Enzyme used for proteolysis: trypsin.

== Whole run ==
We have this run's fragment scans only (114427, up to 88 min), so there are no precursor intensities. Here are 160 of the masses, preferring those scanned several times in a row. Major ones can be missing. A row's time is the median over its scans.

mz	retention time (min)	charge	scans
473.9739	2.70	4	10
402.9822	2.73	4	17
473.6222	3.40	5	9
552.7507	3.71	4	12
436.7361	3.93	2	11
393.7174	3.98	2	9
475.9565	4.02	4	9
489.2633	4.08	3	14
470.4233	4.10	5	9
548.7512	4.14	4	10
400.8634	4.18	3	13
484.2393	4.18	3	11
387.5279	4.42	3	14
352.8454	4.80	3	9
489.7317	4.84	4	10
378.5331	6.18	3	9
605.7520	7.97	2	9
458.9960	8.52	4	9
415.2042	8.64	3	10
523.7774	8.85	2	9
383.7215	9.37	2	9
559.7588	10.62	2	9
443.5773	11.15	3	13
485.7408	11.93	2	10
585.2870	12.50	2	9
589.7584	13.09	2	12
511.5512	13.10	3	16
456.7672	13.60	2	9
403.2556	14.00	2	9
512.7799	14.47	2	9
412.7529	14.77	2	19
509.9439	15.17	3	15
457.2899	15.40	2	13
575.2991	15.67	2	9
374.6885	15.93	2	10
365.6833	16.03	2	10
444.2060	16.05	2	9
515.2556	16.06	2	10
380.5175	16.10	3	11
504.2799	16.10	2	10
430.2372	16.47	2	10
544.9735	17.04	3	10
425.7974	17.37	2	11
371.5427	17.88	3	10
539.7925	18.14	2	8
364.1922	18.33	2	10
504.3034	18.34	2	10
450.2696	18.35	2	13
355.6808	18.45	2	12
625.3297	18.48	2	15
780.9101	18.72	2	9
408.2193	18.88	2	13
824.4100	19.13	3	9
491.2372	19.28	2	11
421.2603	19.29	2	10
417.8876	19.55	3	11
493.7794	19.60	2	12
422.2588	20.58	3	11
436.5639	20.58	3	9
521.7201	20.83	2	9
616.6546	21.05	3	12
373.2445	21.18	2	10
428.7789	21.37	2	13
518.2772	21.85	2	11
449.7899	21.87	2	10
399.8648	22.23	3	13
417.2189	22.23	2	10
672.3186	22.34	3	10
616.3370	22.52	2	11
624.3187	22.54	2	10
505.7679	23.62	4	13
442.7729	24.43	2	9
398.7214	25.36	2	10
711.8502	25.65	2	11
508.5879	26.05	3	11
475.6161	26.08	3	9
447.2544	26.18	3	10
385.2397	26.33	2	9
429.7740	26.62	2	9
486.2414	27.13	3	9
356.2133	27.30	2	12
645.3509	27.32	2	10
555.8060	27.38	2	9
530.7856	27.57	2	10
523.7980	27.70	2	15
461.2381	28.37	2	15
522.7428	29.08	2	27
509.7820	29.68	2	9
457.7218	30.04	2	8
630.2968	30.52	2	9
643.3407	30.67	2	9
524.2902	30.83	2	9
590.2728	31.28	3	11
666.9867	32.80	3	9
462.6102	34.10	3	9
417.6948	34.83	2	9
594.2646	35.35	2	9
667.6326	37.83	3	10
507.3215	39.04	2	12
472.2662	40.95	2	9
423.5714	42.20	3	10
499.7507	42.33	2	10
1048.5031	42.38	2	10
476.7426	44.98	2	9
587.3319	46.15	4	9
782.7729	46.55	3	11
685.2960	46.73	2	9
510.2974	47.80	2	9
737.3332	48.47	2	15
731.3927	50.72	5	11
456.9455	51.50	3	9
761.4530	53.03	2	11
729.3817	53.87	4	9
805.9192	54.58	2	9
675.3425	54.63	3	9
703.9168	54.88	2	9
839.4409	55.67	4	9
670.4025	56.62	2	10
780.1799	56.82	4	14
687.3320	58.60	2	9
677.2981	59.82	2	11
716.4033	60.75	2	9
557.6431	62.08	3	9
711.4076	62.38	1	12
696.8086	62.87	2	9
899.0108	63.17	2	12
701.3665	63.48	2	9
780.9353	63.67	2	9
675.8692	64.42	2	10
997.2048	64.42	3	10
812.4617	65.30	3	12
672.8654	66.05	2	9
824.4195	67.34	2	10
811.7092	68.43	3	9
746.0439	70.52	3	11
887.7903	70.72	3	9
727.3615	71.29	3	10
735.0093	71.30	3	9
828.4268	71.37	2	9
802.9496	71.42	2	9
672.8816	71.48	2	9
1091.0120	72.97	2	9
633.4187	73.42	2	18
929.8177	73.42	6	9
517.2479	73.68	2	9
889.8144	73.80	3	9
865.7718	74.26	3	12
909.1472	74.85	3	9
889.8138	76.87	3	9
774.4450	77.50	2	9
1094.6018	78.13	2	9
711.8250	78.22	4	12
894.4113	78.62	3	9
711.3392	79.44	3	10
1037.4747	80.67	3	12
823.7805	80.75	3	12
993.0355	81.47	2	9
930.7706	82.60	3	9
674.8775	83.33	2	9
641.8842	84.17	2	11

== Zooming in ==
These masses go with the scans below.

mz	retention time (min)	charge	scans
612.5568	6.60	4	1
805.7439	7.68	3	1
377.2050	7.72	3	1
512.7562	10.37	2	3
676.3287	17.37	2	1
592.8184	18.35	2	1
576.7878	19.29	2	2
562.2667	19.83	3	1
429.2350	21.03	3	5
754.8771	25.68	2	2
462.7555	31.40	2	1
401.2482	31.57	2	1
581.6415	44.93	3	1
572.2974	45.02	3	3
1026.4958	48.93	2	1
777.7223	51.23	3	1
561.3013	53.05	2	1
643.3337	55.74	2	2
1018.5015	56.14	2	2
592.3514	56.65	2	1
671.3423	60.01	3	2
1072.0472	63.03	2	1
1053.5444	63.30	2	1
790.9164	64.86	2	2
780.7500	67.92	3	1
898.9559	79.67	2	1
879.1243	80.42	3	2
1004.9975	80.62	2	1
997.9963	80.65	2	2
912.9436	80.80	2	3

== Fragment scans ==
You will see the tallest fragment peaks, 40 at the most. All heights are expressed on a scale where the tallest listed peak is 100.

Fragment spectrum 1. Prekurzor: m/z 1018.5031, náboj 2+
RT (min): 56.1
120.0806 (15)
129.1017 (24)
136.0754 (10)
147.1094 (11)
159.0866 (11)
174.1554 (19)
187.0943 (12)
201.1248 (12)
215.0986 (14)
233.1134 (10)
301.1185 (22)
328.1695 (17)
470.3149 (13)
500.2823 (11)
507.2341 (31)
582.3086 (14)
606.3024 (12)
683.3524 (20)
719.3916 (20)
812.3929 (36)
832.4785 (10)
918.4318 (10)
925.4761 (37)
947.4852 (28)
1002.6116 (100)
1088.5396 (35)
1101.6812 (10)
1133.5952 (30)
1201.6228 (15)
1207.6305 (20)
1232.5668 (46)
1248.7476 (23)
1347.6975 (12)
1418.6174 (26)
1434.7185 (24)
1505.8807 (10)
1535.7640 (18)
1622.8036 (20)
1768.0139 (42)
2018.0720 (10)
Peak assignments: y5 at 507.2341 | y6 +V at 606.3024 | y7 +L at 719.3916 | y8 +I at 832.4785 | y11 +SDV at 1133.5952 | y13 +DV at 1347.6975 | y14 +S at 1434.7185 | y15 +T at 1535.7640 | y16 +S at 1622.8036 | y18 2+ +NL at 925.4761 | b3 +DAN at 301.1185
Hits:
1) DANLSTSDVSDVILVGGMSR (0.98)
Another precursor seems to contribute: QTGATASGIFVPPPIAAPAIR, charge 2, m/z 1018.07; its peaks: y10 at 1002.6116 | y11 at 1101.6812 | y12 at 1248.7476 | y15 at 1505.8807

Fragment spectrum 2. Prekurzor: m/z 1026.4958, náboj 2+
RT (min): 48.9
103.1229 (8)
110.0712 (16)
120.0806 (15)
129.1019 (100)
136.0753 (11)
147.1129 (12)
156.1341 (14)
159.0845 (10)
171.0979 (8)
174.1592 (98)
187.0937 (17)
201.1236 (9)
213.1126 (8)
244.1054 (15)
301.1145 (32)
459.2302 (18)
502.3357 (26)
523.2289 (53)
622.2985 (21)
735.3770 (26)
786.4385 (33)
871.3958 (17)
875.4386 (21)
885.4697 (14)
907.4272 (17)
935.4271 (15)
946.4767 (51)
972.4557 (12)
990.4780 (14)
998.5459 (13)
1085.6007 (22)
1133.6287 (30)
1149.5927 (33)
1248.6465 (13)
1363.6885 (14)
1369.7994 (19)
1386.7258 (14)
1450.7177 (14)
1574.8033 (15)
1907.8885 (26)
Against scan 1, this peptide measures about 15.99 Da heavier. Shared peaks include scan 1's b3. Shifted by that mass: scan 1's y5 to 523.2289, y6 to 622.2985, y7 to 735.3770, y11 to 1149.5927, y13 to 1363.6885.
Peak assignments: y5 at 523.2289 | y6 +V at 622.2985 | y7 +L at 735.3770 | y11 at 1149.5927 | y13 +DV at 1363.6885 | y14 +S at 1450.7177 | b3 +DAN at 301.1145 | y5-CH4SO at 459.2302 | y11-CH4SO at 1085.6007 | y14-CH4SO at 1386.7258 | y16-CH4SO at 1574.8033
Hits:
1) DANLSTSDVSDVILVGGM[Oxidation]SR (0.90)

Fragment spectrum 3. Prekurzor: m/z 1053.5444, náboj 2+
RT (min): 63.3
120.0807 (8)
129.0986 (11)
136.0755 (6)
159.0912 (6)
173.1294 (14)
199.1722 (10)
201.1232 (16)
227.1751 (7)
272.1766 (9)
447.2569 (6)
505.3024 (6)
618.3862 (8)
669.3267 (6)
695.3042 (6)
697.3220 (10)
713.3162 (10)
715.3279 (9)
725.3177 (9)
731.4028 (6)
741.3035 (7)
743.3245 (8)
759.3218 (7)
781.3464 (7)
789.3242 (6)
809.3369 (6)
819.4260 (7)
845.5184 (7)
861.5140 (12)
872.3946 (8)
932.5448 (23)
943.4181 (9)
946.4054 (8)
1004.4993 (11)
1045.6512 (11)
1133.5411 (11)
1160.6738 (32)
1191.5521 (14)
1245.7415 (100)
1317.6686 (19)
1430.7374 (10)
Peak assignments: y4 at 447.2569 | y8 at 819.4260 | y10 +NA at 1004.4993 | y11 +E at 1133.5411 | y13 +AL at 1317.6686 | y14 +L at 1430.7374 | Imm-Y at 136.0755
Hits:
1) EYAALQLALENASADVSNVK (0.90)

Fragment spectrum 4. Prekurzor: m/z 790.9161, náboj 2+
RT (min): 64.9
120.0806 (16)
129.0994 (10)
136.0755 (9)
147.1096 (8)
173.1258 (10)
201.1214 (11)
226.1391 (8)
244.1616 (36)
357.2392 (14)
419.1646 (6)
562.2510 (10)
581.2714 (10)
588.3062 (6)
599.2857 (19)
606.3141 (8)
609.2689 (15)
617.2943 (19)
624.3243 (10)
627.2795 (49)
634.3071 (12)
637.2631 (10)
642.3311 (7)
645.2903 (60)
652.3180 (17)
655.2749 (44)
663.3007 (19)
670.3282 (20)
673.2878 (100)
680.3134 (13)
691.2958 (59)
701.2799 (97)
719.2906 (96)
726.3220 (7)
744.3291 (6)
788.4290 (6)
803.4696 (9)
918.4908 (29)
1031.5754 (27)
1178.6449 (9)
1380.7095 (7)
Peak assignments: y2 +PK at 244.1616 | y7 at 803.4696 | y8 +D at 918.4908 | y9 +L at 1031.5754 | y10 +F at 1178.6449 | y12 +DS at 1380.7095 | b2 +LS at 201.1214 | a2 at 173.1258 | Imm-F at 120.0806
Hits:
1) LSDSFLDEGFILPK (0.90)

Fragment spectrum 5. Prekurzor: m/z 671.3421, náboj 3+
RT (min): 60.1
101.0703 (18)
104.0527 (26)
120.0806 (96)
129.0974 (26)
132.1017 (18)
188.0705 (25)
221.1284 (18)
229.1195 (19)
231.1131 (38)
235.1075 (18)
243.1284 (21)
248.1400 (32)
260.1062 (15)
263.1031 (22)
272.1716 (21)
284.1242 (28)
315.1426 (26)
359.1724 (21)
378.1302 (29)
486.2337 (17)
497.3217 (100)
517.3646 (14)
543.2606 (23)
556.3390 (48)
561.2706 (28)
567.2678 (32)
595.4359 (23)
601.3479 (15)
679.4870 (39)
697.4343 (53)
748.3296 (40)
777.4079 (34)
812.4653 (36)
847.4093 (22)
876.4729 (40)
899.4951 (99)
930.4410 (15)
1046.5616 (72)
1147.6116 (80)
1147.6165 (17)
Peak assignments: y2 +PR at 272.1716 | y4 +PK at 497.3217 | y6 +SL at 697.4343 | y7 +D at 812.4653 | y8 +S at 899.4951 | y9 +F at 1046.5616 | y10 +T at 1147.6116 | b4-H2O at 486.2337 | b6-H2O at 748.3296 | b7-H2O at 847.4093 | a1 at 101.0703 | a2 at 248.1400 | LD internal at 229.1195 | FS internal at 235.1075 | DF internal at 263.1031 | DFD internal at 378.1302 | Imm-F at 120.0806
Hits:
1) QFLDFDVTFSDSLPKPR (0.90)

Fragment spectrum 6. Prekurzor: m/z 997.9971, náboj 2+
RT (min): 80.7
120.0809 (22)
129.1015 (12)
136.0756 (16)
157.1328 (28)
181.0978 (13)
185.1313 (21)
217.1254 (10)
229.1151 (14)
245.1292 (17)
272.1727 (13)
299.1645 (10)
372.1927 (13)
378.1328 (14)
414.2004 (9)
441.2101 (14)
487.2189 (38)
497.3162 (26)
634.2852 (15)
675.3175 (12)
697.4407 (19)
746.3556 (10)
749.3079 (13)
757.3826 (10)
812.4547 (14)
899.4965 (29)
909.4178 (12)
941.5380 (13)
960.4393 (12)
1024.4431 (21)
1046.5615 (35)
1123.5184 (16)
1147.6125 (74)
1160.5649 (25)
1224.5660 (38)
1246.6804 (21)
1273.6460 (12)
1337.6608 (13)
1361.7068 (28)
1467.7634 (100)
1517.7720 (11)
Relative to scan 5, the neutral mass is about 17.02 Da lighter. The peaks in common include that scan's y2, y4, y6, y7, y8, y9 and y10.
Peak assignments: y2 +PR at 272.1727 | y4 +PK at 497.3162 | y6 +SL at 697.4407 | y7 +D at 812.4547 | y8 +S at 899.4965 | y9 +F at 1046.5615 | y10 +T at 1147.6125 | y11 +V at 1246.6804 | y12 +D at 1361.7068 | b3 +[Gln->pyro-Glu]-QFL at 372.1927 | b4 +D at 487.2189 | b5 +F at 634.2852 | b6 +D at 749.3079 | DFD internal at 378.1328 | Imm-F at 120.0809
Hits:
1) [Gln->pyro-Glu]-QFLDFDVTFSDSLPKPR (0.99)

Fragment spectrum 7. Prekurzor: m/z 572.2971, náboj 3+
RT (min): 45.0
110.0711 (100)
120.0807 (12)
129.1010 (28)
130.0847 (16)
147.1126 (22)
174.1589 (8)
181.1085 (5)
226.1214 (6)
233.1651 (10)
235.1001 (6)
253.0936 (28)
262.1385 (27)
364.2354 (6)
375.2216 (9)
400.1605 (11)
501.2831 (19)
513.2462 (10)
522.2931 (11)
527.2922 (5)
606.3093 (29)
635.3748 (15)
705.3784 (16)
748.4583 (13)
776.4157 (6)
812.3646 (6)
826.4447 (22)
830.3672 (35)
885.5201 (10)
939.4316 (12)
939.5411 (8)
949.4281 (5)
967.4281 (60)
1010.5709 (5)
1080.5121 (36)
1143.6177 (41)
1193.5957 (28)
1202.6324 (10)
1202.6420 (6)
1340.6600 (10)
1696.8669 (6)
Peak assignments: y1 +K at 147.1126 | y2 +D at 262.1385 | y3 +I at 375.2216 | y4 +F at 522.2931 | y5 +L at 635.3748 | y6 +L at 748.4583 | y7 +H at 885.5201 | y10 +TTD at 1202.6420 | b2 +HD at 253.0936 | b3 +F at 400.1605 | b4 +I at 513.2462 | b7 +TTD at 830.3672 | b8 +H at 967.4281 | b9 +L at 1080.5121 | b10 +L at 1193.5957 | b11 +F at 1340.6600 | y1-H2O at 129.1010 | y1-NH3 at 130.0847 | b7-H2O at 812.3646 | a8 at 939.4316 | HLL internal at 364.2354 | Imm-H at 110.0711 | Imm-F at 120.0807
Hits:
1) HDFITTDHLLFIDK (0.99)

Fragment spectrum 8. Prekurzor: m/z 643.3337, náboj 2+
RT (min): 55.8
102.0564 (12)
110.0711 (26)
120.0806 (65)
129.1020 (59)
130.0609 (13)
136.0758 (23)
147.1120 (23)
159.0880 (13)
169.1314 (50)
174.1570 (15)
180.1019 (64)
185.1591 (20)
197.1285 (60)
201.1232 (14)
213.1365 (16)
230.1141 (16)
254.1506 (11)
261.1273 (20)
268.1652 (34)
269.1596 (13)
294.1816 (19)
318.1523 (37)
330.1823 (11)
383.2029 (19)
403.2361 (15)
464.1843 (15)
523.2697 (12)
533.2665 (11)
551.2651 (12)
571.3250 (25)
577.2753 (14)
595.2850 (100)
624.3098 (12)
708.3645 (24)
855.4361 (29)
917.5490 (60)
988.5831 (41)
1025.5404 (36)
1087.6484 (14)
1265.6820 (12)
Peak assignments: y2 +HL at 269.1596 | y4 +GG at 383.2029 | y6 +PD at 595.2850 | y7 +L at 708.3645 | y8 +F at 855.4361 | y10 +GL at 1025.5404 | b2 +LM[Oxidation] at 261.1273 | b3 +G at 318.1523 | y6-H2O at 577.2753 | b2-CH4SO at 197.1285 | b3-CH4SO at 254.1506 | Imm-H at 110.0711 | Imm-F at 120.0806
Hits:
1) LM[Oxidation]GLFLPDGGHL (0.99)

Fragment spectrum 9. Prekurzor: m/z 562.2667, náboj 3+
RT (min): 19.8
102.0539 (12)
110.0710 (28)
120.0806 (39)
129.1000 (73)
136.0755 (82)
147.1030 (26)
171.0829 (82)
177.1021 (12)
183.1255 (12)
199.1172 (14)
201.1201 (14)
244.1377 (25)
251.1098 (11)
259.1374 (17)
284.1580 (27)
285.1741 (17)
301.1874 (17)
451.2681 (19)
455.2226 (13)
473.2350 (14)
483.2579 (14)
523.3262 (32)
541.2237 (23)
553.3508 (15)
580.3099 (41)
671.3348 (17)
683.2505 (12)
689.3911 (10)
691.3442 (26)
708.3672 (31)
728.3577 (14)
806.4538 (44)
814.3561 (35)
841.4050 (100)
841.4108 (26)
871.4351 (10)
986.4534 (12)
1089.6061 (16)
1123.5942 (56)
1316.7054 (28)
Peak assignments: y3 +YLR at 451.2681 | y4 +E at 580.3099 | y5 +Q at 708.3672 | y6 +Y at 871.4351 | y7 +D at 986.4534 | b4 at 473.2350 | b7 +PED at 814.3561 | y5-NH3 at 691.3442 | b4-H2O at 455.2226 | Imm-E at 102.0539 | Imm-Y at 136.0755
Hits:
1) KDQTPEDYQEYLR (0.99)

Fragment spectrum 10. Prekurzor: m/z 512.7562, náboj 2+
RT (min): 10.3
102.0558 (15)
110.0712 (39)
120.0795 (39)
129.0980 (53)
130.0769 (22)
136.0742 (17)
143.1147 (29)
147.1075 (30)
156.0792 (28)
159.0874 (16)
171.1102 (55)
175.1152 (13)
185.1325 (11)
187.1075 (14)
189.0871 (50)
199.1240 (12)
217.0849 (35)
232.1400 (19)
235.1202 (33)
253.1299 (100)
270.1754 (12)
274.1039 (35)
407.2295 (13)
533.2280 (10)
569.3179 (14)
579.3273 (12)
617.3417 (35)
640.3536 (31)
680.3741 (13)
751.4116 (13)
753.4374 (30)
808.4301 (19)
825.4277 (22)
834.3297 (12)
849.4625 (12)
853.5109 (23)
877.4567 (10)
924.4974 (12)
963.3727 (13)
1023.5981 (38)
Peak assignments: y1 +H at 156.0792 | y2 +P at 253.1299 | y6 at 579.3273 | y7 +T at 680.3741 | y8 +A at 751.4116 | y9 +G at 808.4301 | b2 +SE at 217.0849 | b3 +G at 274.1039 | y2-H2O at 235.1202 | a2 at 189.0871 | Imm-E at 102.0558 | Imm-H at 110.0712
Hits:
1) SEGATGGLVPH (0.99)

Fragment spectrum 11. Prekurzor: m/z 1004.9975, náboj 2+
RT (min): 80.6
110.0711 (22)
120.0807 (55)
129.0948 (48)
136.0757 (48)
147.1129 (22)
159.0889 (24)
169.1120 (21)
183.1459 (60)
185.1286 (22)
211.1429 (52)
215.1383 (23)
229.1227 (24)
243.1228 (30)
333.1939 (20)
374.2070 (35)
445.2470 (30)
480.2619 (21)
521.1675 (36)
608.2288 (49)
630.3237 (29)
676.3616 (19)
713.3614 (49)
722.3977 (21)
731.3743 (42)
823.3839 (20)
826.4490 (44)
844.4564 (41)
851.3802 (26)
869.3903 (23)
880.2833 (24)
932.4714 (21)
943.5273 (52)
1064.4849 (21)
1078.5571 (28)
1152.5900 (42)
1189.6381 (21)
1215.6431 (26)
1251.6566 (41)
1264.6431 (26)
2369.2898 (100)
Peak assignments: y1 +K at 147.1129 | y2 +W at 333.1939 | y3 +F at 480.2619 | y5 +LE at 722.3977 | y8 +NEI at 1078.5571 | y9 +W at 1264.6431 | Imm-F at 120.0807 | Imm-W at 159.0889
Hits:
1) FVNQQQWNEILEFWK (0.90)

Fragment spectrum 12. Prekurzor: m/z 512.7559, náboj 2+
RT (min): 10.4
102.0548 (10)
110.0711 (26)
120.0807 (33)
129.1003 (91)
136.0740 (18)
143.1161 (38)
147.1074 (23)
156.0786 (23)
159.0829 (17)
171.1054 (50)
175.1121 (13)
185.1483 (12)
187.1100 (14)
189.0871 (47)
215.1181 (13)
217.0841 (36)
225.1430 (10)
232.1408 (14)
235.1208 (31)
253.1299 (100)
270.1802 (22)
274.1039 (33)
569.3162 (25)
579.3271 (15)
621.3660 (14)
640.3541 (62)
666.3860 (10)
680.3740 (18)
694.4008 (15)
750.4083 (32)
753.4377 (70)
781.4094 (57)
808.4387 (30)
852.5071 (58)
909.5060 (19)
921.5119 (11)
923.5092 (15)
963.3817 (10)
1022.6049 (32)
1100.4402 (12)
Same precursor as scan 10 and at about the same time. Recurring here: that scan's b2, b3, y1, y2, y6, y7 and y9.
Peak assignments: y1 +H at 156.0786 | y2 +P at 253.1299 | y6 at 579.3271 | y7 +T at 680.3740 | y9 +GA at 808.4387 | b2 +SE at 217.0841 | b3 +G at 274.1039 | y2-H2O at 235.1208 | a2 at 189.0871 | GLV internal at 270.1802 | Imm-E at 102.0548 | Imm-H at 110.0711
Hits:
1) SEGATGGLVPH (0.99)

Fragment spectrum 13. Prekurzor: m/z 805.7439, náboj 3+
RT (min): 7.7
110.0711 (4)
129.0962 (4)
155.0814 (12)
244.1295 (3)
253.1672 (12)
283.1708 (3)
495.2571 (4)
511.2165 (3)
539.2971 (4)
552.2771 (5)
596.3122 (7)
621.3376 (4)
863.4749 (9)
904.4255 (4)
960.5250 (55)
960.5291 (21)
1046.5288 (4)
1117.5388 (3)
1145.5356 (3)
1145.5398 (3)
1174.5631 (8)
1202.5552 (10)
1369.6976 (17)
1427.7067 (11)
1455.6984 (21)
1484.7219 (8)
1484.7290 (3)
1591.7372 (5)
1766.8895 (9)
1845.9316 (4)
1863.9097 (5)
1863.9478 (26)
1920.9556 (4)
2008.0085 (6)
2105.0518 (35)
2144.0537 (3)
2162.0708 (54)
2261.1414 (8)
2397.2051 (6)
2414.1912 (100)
Peak assignments: y5 at 539.2971 | y6 +G at 596.3122 | y9 +GPI at 863.4749 | y10 +P at 960.5250 | y15 at 1369.6976 | y16 +D at 1484.7219 | y19 +PGK at 1766.8895 | y20 +P at 1863.9478 | y21 +G at 1920.9556 | y22 +S at 2008.0085 | y23 +P at 2105.0518 | y24 +G at 2162.0708 | y25 +V at 2261.1414 | b2 +GP at 155.0814 | b6 at 495.2571 | b7 +G at 552.2771 | b12 at 1046.5288 | b17 at 1455.6984 | b25 at 2144.0537 | y20-H2O at 1845.9316 | a17 at 1427.7067 | KD internal at 244.1295 | Imm-H at 110.0711
Hits:
1) GPVGPSGPPGKDGASGHPGPIGPP[Oxidation]GPR (0.65)

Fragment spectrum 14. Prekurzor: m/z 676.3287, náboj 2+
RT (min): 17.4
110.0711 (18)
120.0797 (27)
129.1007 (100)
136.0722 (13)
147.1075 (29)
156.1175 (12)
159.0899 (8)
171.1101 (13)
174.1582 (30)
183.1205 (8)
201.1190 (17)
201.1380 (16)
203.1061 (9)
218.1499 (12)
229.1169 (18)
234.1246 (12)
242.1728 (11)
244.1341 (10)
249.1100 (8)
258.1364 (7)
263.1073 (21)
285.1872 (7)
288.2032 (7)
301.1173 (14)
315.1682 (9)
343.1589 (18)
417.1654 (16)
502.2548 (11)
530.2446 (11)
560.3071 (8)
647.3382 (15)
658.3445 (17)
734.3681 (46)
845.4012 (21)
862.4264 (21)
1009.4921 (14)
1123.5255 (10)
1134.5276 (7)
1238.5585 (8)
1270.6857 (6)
Peak assignments: y2 +AK at 218.1499 | y5 +LND at 560.3071 | y6 +S at 647.3382 | y7 +S at 734.3681 | y8 +Q at 862.4264 | y9 +F at 1009.4921 | y10 +N at 1123.5255 | y11 +D at 1238.5585 | b2 +LD at 229.1169 | b3 +N at 343.1589 | b10 at 1134.5276 | y1-H2O at 129.1007 | y8-NH3 at 845.4012 | a3 at 315.1682 | Imm-F at 120.0797
Hits:
1) LDNFQSSLNDAK (0.99)

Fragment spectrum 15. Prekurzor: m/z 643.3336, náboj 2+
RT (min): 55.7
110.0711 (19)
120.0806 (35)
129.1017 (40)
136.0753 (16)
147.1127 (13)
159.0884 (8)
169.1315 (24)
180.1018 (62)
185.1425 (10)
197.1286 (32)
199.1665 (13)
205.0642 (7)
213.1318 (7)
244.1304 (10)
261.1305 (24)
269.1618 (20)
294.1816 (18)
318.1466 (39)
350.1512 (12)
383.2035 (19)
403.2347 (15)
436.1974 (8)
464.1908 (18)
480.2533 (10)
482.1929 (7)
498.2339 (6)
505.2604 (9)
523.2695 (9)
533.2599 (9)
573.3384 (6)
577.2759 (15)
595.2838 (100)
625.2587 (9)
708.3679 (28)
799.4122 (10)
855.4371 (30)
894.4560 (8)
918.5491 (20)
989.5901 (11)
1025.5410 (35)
The same precursor as scan 8 and at about the same time. Recurring here: scan 8's b3, y2, y4, y6, y7, y8 and y10.
Peak assignments: y2 +HL at 269.1618 | y4 +GG at 383.2035 | y5 +D at 498.2339 | y6 +P at 595.2838 | y7 +L at 708.3679 | y8 +F at 855.4371 | y10 +GL at 1025.5410 | b3 +LM[Oxidation]G at 318.1466 | y6-H2O at 577.2759 | b2-CH4SO at 197.1286 | M[Oxidation]G internal at 205.0642 | PDGGH internal at 464.1908 | Imm-H at 110.0711 | Imm-F at 120.0806
Hits:
1) LM[Oxidation]GLFLPDGGHL (0.99)

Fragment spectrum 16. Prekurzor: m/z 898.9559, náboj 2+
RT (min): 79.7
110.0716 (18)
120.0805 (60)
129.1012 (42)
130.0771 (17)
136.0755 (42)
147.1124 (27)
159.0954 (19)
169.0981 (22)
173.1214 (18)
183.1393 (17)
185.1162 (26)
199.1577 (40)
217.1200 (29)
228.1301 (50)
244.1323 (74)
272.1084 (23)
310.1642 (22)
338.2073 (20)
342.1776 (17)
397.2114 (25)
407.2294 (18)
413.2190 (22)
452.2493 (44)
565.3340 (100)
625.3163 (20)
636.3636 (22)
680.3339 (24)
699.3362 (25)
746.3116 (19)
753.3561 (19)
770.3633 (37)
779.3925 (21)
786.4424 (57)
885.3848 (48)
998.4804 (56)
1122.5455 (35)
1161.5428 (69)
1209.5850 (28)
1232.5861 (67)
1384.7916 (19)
Peak assignments: y1 +K at 147.1124 | y3 +SY at 397.2114 | y6 +TNS at 699.3362 | y7 +A at 770.3633 | y8 +D at 885.3848 | y9 +L at 998.4804 | y10 +Y at 1161.5428 | y11 +A at 1232.5861 | b3 +[Gln->pyro-Glu]-QLL at 338.2073 | b4 +N at 452.2493 | b5 +L at 565.3340 | b6 +A at 636.3636 | y1-H2O at 129.1012 | y7-NH3 at 753.3561 | Imm-Y at 136.0755
Hits:
1) [Gln->pyro-Glu]-QLLNLAYLDATNSSYK (0.99)

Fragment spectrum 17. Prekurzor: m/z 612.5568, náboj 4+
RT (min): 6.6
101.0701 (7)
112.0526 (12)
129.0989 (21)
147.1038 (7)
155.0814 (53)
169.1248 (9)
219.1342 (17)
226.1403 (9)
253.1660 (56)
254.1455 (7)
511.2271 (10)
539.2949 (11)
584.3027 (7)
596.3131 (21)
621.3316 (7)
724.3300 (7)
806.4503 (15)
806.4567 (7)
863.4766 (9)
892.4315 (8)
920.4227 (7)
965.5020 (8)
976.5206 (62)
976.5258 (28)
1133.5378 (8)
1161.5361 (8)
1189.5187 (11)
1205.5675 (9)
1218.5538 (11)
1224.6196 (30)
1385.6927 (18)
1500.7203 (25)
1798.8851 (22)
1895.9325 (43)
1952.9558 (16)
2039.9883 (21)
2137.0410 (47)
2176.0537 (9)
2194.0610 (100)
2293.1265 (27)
Peak assignments: y5 at 539.2949 | y6 +G at 596.3131 | y8 +PI at 806.4503 | y9 +G at 863.4766 | y10 +P[Oxidation] at 976.5206 | y15 at 1385.6927 | y16 +D at 1500.7203 | y19 +P[Oxidation]GK at 1798.8851 | y20 +P at 1895.9325 | y21 +G at 1952.9558 | y22 +S at 2039.9883 | y23 +P at 2137.0410 | y24 +G at 2194.0610 | y25 +V at 2293.1265 | b2 +GP at 155.0814 | b25 at 2176.0537
Hits:
1) GPVGPSGPP[Oxidation]GKDGASGHP[Oxidation]GPIGPP[Oxidation]GPR (0.60)

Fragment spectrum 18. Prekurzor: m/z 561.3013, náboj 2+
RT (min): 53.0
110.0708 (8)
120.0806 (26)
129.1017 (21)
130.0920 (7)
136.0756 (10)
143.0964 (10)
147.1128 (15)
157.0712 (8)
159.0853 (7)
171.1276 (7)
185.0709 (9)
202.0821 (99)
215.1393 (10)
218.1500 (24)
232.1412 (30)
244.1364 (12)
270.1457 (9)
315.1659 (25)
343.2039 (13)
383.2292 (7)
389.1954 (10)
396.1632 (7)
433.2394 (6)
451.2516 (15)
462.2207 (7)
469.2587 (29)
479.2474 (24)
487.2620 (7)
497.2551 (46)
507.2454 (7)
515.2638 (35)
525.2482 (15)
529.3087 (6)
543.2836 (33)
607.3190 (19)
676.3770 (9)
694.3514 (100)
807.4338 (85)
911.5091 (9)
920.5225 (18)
Peak assignments: y2 +GR at 232.1412 | y5 +FLD at 607.3190 | y6 +S at 694.3514 | y7 +I at 807.4338 | y8 +I at 920.5225 | b2 +SN at 202.0821 | b3 +I at 315.1659 | Imm-F at 120.0806
Hits:
1) SNIISFLDGR (0.99)

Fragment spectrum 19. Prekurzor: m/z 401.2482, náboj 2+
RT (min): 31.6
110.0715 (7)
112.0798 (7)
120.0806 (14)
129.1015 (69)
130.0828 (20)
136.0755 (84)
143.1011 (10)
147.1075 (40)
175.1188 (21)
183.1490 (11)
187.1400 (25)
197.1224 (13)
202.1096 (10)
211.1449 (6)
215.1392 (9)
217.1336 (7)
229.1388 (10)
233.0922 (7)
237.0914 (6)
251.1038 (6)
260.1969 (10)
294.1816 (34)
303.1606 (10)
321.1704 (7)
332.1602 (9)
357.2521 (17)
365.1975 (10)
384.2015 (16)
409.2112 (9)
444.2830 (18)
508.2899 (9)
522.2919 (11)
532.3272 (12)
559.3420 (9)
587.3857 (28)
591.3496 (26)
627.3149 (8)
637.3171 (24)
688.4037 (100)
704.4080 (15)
Peak assignments: y2 +LK at 260.1969 | y3 +P at 357.2521 | y4 +S at 444.2830 | y5 +F at 591.3496 | y6 +P at 688.4037 | b2 +LP at 211.1449 | y1-H2O at 129.1015 | a2 at 183.1490 | PFS internal at 332.1602 | Imm-F at 120.0806
Hits:
1) LPFSPLK (0.95)

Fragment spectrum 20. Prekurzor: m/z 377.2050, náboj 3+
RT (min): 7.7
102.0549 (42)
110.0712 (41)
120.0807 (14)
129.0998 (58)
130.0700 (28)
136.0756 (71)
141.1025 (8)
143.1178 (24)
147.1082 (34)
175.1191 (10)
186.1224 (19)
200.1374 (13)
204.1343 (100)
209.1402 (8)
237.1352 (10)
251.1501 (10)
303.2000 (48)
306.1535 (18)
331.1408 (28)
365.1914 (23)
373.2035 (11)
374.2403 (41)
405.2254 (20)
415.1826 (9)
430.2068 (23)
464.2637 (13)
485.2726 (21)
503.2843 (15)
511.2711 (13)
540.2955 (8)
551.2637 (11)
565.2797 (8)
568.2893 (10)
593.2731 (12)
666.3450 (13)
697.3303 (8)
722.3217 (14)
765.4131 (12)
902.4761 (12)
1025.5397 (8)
Peak assignments: y2 +GK at 204.1343 | y3 +V at 303.2000 | y4 +A at 374.2403 | y5 +E at 503.2843 | y6 +Y at 666.3450 | y7 +V at 765.4131 | y8 +H at 902.4761 | b3 +NIH at 365.1914 | b4 +V at 464.2637 | y2-H2O at 186.1224 | y5-H2O at 485.2726 | a2 at 200.1374 | HV-CO internal at 209.1402 | HV internal at 237.1352 | IH internal at 251.1501 | Imm-E at 102.0549 | Imm-H at 110.0712 | Imm-Y at 136.0756
Hits:
1) NIHVYEAVGK (0.99)

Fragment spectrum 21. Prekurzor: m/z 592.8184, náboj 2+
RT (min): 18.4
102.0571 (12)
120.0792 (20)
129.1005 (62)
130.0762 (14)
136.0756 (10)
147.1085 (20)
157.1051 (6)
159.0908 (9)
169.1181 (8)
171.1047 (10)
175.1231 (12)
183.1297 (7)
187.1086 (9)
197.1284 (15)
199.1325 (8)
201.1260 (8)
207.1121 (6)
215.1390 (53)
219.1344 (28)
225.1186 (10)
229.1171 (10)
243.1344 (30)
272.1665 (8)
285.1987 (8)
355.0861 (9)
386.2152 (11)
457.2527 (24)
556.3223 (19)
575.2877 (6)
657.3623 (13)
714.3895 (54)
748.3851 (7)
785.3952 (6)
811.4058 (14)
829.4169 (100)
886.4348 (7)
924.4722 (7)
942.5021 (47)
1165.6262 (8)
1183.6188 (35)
Peak assignments: y4 at 386.2152 | y5 +A at 457.2527 | y6 +V at 556.3223 | y7 +T at 657.3623 | y8 +G at 714.3895 | y9 +D at 829.4169 | y10 +I at 942.5021 | b2 +EL at 243.1344 | y9-H2O at 811.4058 | a2 at 215.1390 | ID internal at 229.1171
Hits:
1) ELIDGTVAGGPR (0.99)

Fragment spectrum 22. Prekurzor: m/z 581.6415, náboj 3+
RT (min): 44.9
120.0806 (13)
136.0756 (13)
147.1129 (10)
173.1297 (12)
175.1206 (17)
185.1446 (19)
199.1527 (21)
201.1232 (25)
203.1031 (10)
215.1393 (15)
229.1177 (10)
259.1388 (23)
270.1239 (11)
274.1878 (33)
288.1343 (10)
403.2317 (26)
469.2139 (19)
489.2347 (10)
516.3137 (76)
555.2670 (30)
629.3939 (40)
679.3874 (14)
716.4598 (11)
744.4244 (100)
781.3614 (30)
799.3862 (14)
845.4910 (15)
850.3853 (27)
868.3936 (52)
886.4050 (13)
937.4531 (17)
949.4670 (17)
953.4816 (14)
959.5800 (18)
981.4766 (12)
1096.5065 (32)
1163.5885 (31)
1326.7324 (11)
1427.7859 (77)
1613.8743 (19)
Peak assignments: y1 +R at 175.1206 | y2 +V at 274.1878 | y3 +E at 403.2317 | y4 +L at 516.3137 | y5 +L at 629.3939 | y6 +D at 744.4244 | y11 at 1326.7324 | y12 +T at 1427.7859 | y13 +W at 1613.8743 | b6 at 799.3862 | b7 +S at 886.4050 | b4-H2O at 555.2670 | b6-H2O at 781.3614 | b7-H2O at 868.3936 | b8-H2O at 981.4766 | b9-H2O at 1096.5065 | a2 at 288.1343 | SL-CO internal at 173.1297 | SL internal at 201.1232 | LD internal at 229.1177
Hits:
1) EWTRPESLDLLEVR (0.99)

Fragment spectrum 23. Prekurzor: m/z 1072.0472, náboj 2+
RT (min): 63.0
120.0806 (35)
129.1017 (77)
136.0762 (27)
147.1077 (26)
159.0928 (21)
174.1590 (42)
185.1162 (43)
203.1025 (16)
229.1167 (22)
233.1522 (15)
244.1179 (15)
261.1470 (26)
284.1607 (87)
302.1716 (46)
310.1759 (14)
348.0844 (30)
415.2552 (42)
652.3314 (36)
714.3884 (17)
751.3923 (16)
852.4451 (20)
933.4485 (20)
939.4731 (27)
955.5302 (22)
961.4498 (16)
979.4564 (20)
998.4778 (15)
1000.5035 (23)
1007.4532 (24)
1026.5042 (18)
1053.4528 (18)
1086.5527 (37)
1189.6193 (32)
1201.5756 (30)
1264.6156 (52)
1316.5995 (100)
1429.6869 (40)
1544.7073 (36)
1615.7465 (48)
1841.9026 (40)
Peak assignments: y2 +YK at 310.1759 | y5 +NDI at 652.3314 | y6 +V at 751.3923 | y7 +T at 852.4451 | y8 +S at 939.4731 | y9 +F at 1086.5527 | y10 +D at 1201.5756 | y11 +N[Deamidated] at 1316.5995 | y12 +I at 1429.6869 | y13 +D at 1544.7073 | y14 +A at 1615.7465 | y16 +LL at 1841.9026 | b2 +TT at 203.1025 | b3 +V at 302.1716 | b4 +L at 415.2552 | y1-H2O at 129.1017 | b3-H2O at 284.1607 | DI internal at 229.1167 | Imm-F at 120.0806 | Imm-Y at 136.0762
Hits:
1) TTVLLADIN[Deamidated]DFSTVNDIYK (0.99)

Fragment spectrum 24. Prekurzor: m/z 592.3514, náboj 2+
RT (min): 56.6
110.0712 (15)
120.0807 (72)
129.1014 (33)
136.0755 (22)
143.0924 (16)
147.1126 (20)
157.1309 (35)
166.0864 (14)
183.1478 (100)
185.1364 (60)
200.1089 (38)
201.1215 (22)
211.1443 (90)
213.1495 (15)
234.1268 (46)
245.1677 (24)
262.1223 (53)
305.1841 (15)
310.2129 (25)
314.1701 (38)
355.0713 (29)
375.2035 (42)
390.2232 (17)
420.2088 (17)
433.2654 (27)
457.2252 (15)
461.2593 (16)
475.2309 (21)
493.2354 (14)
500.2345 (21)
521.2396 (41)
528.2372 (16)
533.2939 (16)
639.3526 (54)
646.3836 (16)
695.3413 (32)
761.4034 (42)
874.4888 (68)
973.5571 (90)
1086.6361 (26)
Peak assignments: y1 +K at 147.1126 | y3 +SA at 305.1841 | y4 +D at 420.2088 | y5 +I at 533.2939 | y6 +I at 646.3836 | y7 +D at 761.4034 | y8 +I at 874.4888 | y9 +V at 973.5571 | y10 +L at 1086.6361 | b2 +PL at 211.1443 | b3 +V at 310.2129 | y1-H2O at 129.1014 | y2-NH3 at 201.1215 | a2 at 183.1478
Hits:
1) PLVIDIIDSAK (0.99)

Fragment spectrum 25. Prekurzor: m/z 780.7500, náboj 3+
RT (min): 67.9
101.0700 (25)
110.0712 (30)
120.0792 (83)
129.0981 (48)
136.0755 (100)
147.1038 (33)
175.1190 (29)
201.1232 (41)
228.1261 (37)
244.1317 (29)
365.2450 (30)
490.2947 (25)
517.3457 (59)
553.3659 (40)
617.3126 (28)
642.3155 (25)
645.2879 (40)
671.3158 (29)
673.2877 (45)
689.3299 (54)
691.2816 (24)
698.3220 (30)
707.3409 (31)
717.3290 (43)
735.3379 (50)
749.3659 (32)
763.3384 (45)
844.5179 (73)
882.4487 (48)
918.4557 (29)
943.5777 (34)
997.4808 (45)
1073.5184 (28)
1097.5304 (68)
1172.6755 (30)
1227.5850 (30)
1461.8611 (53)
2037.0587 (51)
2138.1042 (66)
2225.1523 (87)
Peak assignments: y4 at 490.2947 | y7 +ILQ at 844.5179 | y8 +V at 943.5777 | y10 +TQ at 1172.6755 | y18 at 2037.0587 | y19 +T at 2138.1042 | y20 +S at 2225.1523 | b2 +IS at 201.1232 | b13 2+ at 698.3220 | b13-H2O 2+ at 689.3299 | Imm-Q at 101.0700 | Imm-H at 110.0712
Hits:
1) ISTGQNDAHELTQVILQTLEK at M+2 (0.90)

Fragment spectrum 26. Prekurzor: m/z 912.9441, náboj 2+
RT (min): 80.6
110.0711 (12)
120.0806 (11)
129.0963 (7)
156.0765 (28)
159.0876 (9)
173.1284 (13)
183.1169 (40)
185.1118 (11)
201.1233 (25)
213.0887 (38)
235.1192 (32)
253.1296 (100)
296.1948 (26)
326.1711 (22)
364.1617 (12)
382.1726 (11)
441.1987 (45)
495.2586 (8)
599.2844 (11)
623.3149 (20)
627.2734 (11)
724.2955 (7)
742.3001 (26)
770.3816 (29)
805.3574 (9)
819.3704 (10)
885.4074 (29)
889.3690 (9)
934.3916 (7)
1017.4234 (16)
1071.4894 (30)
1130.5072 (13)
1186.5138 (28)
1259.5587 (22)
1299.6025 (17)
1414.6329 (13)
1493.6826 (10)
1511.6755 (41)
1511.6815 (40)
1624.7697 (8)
Peak assignments: y1 +H at 156.0765 | y2 +P at 253.1296 | y3 +E at 382.1726 | y4 +L at 495.2586 | y6 +GA at 623.3149 | y7 +F at 770.3816 | y8 +D at 885.4074 | y9 +W at 1071.4894 | y10 +D at 1186.5138 | y11 +L at 1299.6025 | y12 +D at 1414.6329 | y13 +P at 1511.6815 | y14 +L at 1624.7697 | b2 +VT at 201.1233 | y2-H2O at 235.1192 | y3-H2O at 364.1617 | y13-H2O at 1493.6826 | b3-H2O at 296.1948 | a2 at 173.1284 | PD internal at 213.0887 | LPD internal at 326.1711 | PDLD internal at 441.1987 | PDLDW internal at 627.2734 | PDLDWD internal at 742.3001 | Imm-H at 110.0711 | Imm-F at 120.0806
Hits:
1) VTLPDLDWDFGALEPH (0.99)

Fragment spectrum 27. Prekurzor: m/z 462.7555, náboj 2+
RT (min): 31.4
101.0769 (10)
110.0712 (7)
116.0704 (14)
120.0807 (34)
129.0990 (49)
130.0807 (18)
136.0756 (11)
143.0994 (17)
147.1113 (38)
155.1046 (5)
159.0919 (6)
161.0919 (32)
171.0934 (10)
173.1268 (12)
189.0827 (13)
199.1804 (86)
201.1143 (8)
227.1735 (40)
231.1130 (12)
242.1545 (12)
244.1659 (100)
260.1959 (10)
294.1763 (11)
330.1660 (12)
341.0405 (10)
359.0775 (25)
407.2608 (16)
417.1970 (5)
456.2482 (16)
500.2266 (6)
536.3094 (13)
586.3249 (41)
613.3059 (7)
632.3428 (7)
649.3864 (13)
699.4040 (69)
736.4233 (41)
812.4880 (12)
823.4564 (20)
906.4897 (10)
Peak assignments: y1 +K at 147.1113 | y2 +L at 260.1959 | y3 +F at 407.2608 | y4 +E at 536.3094 | y5 +L at 649.3864 | y6 +S at 736.4233 | y7 +S at 823.4564 | b5-H2O at 500.2266 | a2 at 161.0919 | SLE internal at 330.1660 | SSLE internal at 417.1970 | Imm-F at 120.0807
Hits:
1) TSSLEFLK (0.99)

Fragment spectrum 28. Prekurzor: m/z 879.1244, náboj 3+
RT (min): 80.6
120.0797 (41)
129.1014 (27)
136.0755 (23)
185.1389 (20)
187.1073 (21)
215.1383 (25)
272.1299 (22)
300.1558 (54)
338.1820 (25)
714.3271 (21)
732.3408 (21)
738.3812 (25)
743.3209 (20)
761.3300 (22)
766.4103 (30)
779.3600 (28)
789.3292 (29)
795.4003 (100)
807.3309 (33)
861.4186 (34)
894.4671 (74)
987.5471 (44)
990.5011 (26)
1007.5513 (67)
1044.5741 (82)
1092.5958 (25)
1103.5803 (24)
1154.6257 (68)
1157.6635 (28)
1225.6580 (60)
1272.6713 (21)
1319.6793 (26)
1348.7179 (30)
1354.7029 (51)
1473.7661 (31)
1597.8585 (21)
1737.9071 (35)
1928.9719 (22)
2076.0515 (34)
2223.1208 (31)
Peak assignments: y10 at 1092.5958 | y12 +QQ at 1348.7179 | y17 at 1928.9719 | y18 +F at 2076.0515 | y19 +F at 2223.1208 | b3 +IAD at 300.1558 | Imm-F at 120.0797
Hits:
1) IADIFFSQN[Deamidated]HIQQGTSFLLDALR (0.45)
2) IADIFFSQ[Deamidated]NHIQQGTSFLLDALR (0.10)

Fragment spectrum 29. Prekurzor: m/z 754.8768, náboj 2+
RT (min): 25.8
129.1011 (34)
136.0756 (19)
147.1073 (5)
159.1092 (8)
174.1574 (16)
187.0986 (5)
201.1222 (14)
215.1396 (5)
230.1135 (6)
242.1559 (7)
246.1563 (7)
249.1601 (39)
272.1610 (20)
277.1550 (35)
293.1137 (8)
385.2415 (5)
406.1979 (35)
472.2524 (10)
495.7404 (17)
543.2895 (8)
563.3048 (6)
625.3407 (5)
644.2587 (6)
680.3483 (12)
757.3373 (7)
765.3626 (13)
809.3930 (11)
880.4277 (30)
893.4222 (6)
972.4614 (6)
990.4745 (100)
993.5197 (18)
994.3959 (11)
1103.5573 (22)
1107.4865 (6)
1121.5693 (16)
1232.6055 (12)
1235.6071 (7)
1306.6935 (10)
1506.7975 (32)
Peak assignments: y5 at 563.3048 | y7 +SD at 765.3626 | y8 +Q at 893.4222 | y9 +P at 990.4745 | y9 2+ at 495.7404 | y10 +L at 1103.5573 | y11 +E at 1232.6055 | b2 +LY at 277.1550 | b3 +E at 406.1979 | y1-H2O at 129.1011 | y9-H2O at 972.4614 | a2 at 249.1601 | LS internal at 201.1222 | YE internal at 293.1137 | Imm-Y at 136.0756
Hits:
1) LYELPQSDSELSK (0.99)

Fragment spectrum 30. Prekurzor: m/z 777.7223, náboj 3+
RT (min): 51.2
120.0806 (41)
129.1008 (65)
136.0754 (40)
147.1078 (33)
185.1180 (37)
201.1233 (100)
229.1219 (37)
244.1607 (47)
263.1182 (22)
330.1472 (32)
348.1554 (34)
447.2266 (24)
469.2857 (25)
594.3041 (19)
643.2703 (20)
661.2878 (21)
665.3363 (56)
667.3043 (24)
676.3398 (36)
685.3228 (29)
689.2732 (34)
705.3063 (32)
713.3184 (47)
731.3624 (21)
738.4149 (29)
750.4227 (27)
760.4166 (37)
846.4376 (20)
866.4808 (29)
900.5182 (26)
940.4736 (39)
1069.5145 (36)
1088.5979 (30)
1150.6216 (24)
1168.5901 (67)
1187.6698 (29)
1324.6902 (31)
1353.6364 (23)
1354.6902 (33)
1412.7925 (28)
Peak assignments: y8 at 940.4736 | y9 +E at 1069.5145 | y10 +V at 1168.5901 | y12 +SV at 1354.6902 | b3 +PSY at 348.1554 | b4 +V at 447.2266 | b9 at 846.4376 | b3-H2O at 330.1472 | Imm-Y at 136.0754
Hits:
1) PSYVLSGAAMSVVEGEHELEVK (0.90)

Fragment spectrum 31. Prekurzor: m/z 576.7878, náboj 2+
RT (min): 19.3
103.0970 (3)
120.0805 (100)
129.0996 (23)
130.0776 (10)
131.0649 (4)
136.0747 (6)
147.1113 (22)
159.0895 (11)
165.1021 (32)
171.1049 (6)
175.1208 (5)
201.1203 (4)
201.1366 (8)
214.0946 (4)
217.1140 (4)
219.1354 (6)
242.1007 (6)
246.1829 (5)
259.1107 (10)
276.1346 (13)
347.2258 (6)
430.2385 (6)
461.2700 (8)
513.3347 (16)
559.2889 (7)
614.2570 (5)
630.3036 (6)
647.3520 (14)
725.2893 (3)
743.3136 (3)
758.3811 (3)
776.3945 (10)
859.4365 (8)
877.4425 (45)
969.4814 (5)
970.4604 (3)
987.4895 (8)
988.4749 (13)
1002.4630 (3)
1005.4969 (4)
Peak assignments: y1 +K at 147.1113 | y2 +V at 246.1829 | y3 +T at 347.2258 | y4 +N at 461.2700 | y5 +W at 647.3520 | y6 +E at 776.3945 | y7 +T at 877.4425 | y8 +Q at 1005.4969 | b2 +FQ at 276.1346 | y6-H2O at 758.3811 | y7-H2O at 859.4365 | y8-H2O at 987.4895 | y8-NH3 at 988.4749 | b2-NH3 at 259.1107 | Imm-F at 120.0805 | Imm-W at 159.0895
Hits:
1) FQTEWNTVK (0.99)

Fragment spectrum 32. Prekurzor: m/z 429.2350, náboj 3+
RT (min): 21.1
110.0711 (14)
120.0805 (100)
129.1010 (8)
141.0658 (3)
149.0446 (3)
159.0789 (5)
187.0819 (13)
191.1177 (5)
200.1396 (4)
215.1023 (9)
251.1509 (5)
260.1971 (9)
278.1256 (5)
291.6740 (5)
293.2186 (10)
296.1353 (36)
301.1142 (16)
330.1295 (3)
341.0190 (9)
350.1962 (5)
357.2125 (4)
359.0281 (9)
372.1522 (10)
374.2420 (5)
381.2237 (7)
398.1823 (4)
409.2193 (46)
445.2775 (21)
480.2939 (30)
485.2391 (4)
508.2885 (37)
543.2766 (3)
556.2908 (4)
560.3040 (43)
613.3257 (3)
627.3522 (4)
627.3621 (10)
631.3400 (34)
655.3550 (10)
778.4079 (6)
Peak assignments: y2 +IK at 260.1971 | y3 +N at 374.2420 | y4 +A at 445.2775 | y5 +D at 560.3040 | y6 +A at 631.3400 | y7 +F at 778.4079 | b2 +SA at 159.0789 | b3 +H at 296.1353 | b4 +L at 409.2193 | b5 +V at 508.2885 | b6 +F at 655.3550 | y1-H2O at 129.1010 | y3-NH3 at 357.2125 | y5-NH3 at 543.2766 | y6-H2O at 613.3257 | b2-H2O at 141.0658 | b3-H2O at 278.1256 | a4 at 381.2237 | a5 at 480.2939 | a6 at 627.3621 | HL internal at 251.1509 | DAN internal at 301.1142 | ADAN internal at 372.1522 | Imm-H at 110.0711 | Imm-F at 120.0805
Hits:
1) SAHLVFADANIK (0.99)

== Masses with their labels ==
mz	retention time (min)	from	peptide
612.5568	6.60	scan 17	GPVGPSGPP[Oxidation]GKDGASGHP[Oxidation]GPIGPP[Oxidation]GPR (uncertain)
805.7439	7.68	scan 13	GPVGPSGPPGKDGASGHPGPIGPP[Oxidation]GPR (uncertain)
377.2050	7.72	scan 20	NIHVYEAVGK
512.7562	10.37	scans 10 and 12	SEGATGGLVPH
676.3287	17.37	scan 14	LDNFQSSLNDAK
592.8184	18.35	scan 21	ELIDGTVAGGPR
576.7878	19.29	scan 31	FQTEWNTVK
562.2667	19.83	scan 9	KDQTPEDYQEYLR
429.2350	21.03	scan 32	SAHLVFADANIK
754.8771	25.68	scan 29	LYELPQSDSELSK
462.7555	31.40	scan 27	TSSLEFLK
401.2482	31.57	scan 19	LPFSPLK
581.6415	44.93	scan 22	EWTRPESLDLLEVR
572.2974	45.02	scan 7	HDFITTDHLLFIDK
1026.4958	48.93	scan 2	DANLSTSDVSDVILVGGM[Oxidation]SR
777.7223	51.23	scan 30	PSYVLSGAAMSVVEGEHELEVK
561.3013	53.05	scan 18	SNIISFLDGR
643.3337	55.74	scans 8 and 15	LM[Oxidation]GLFLPDGGHL
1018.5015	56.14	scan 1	DANLSTSDVSDVILVGGMSR
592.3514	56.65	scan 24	PLVIDIIDSAK
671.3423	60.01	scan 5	QFLDFDVTFSDSLPKPR
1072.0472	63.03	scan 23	TTVLLADIN[Deamidated]DFSTVNDIYK
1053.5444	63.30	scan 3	EYAALQLALENASADVSNVK
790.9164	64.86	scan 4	LSDSFLDEGFILPK
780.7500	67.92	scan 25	ISTGQNDAHELTQVILQTLEK at M+2
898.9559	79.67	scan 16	[Gln->pyro-Glu]-QLLNLAYLDATNSSYK
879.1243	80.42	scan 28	IADIFFSQN[Deamidated]HIQQGTSFLLDALR (only a guess)
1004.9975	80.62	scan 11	FVNQQQWNEILEFWK
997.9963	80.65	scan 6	[Gln->pyro-Glu]-QFLDFDVTFSDSLPKPR
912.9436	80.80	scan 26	VTLPDLDWDFGALEPH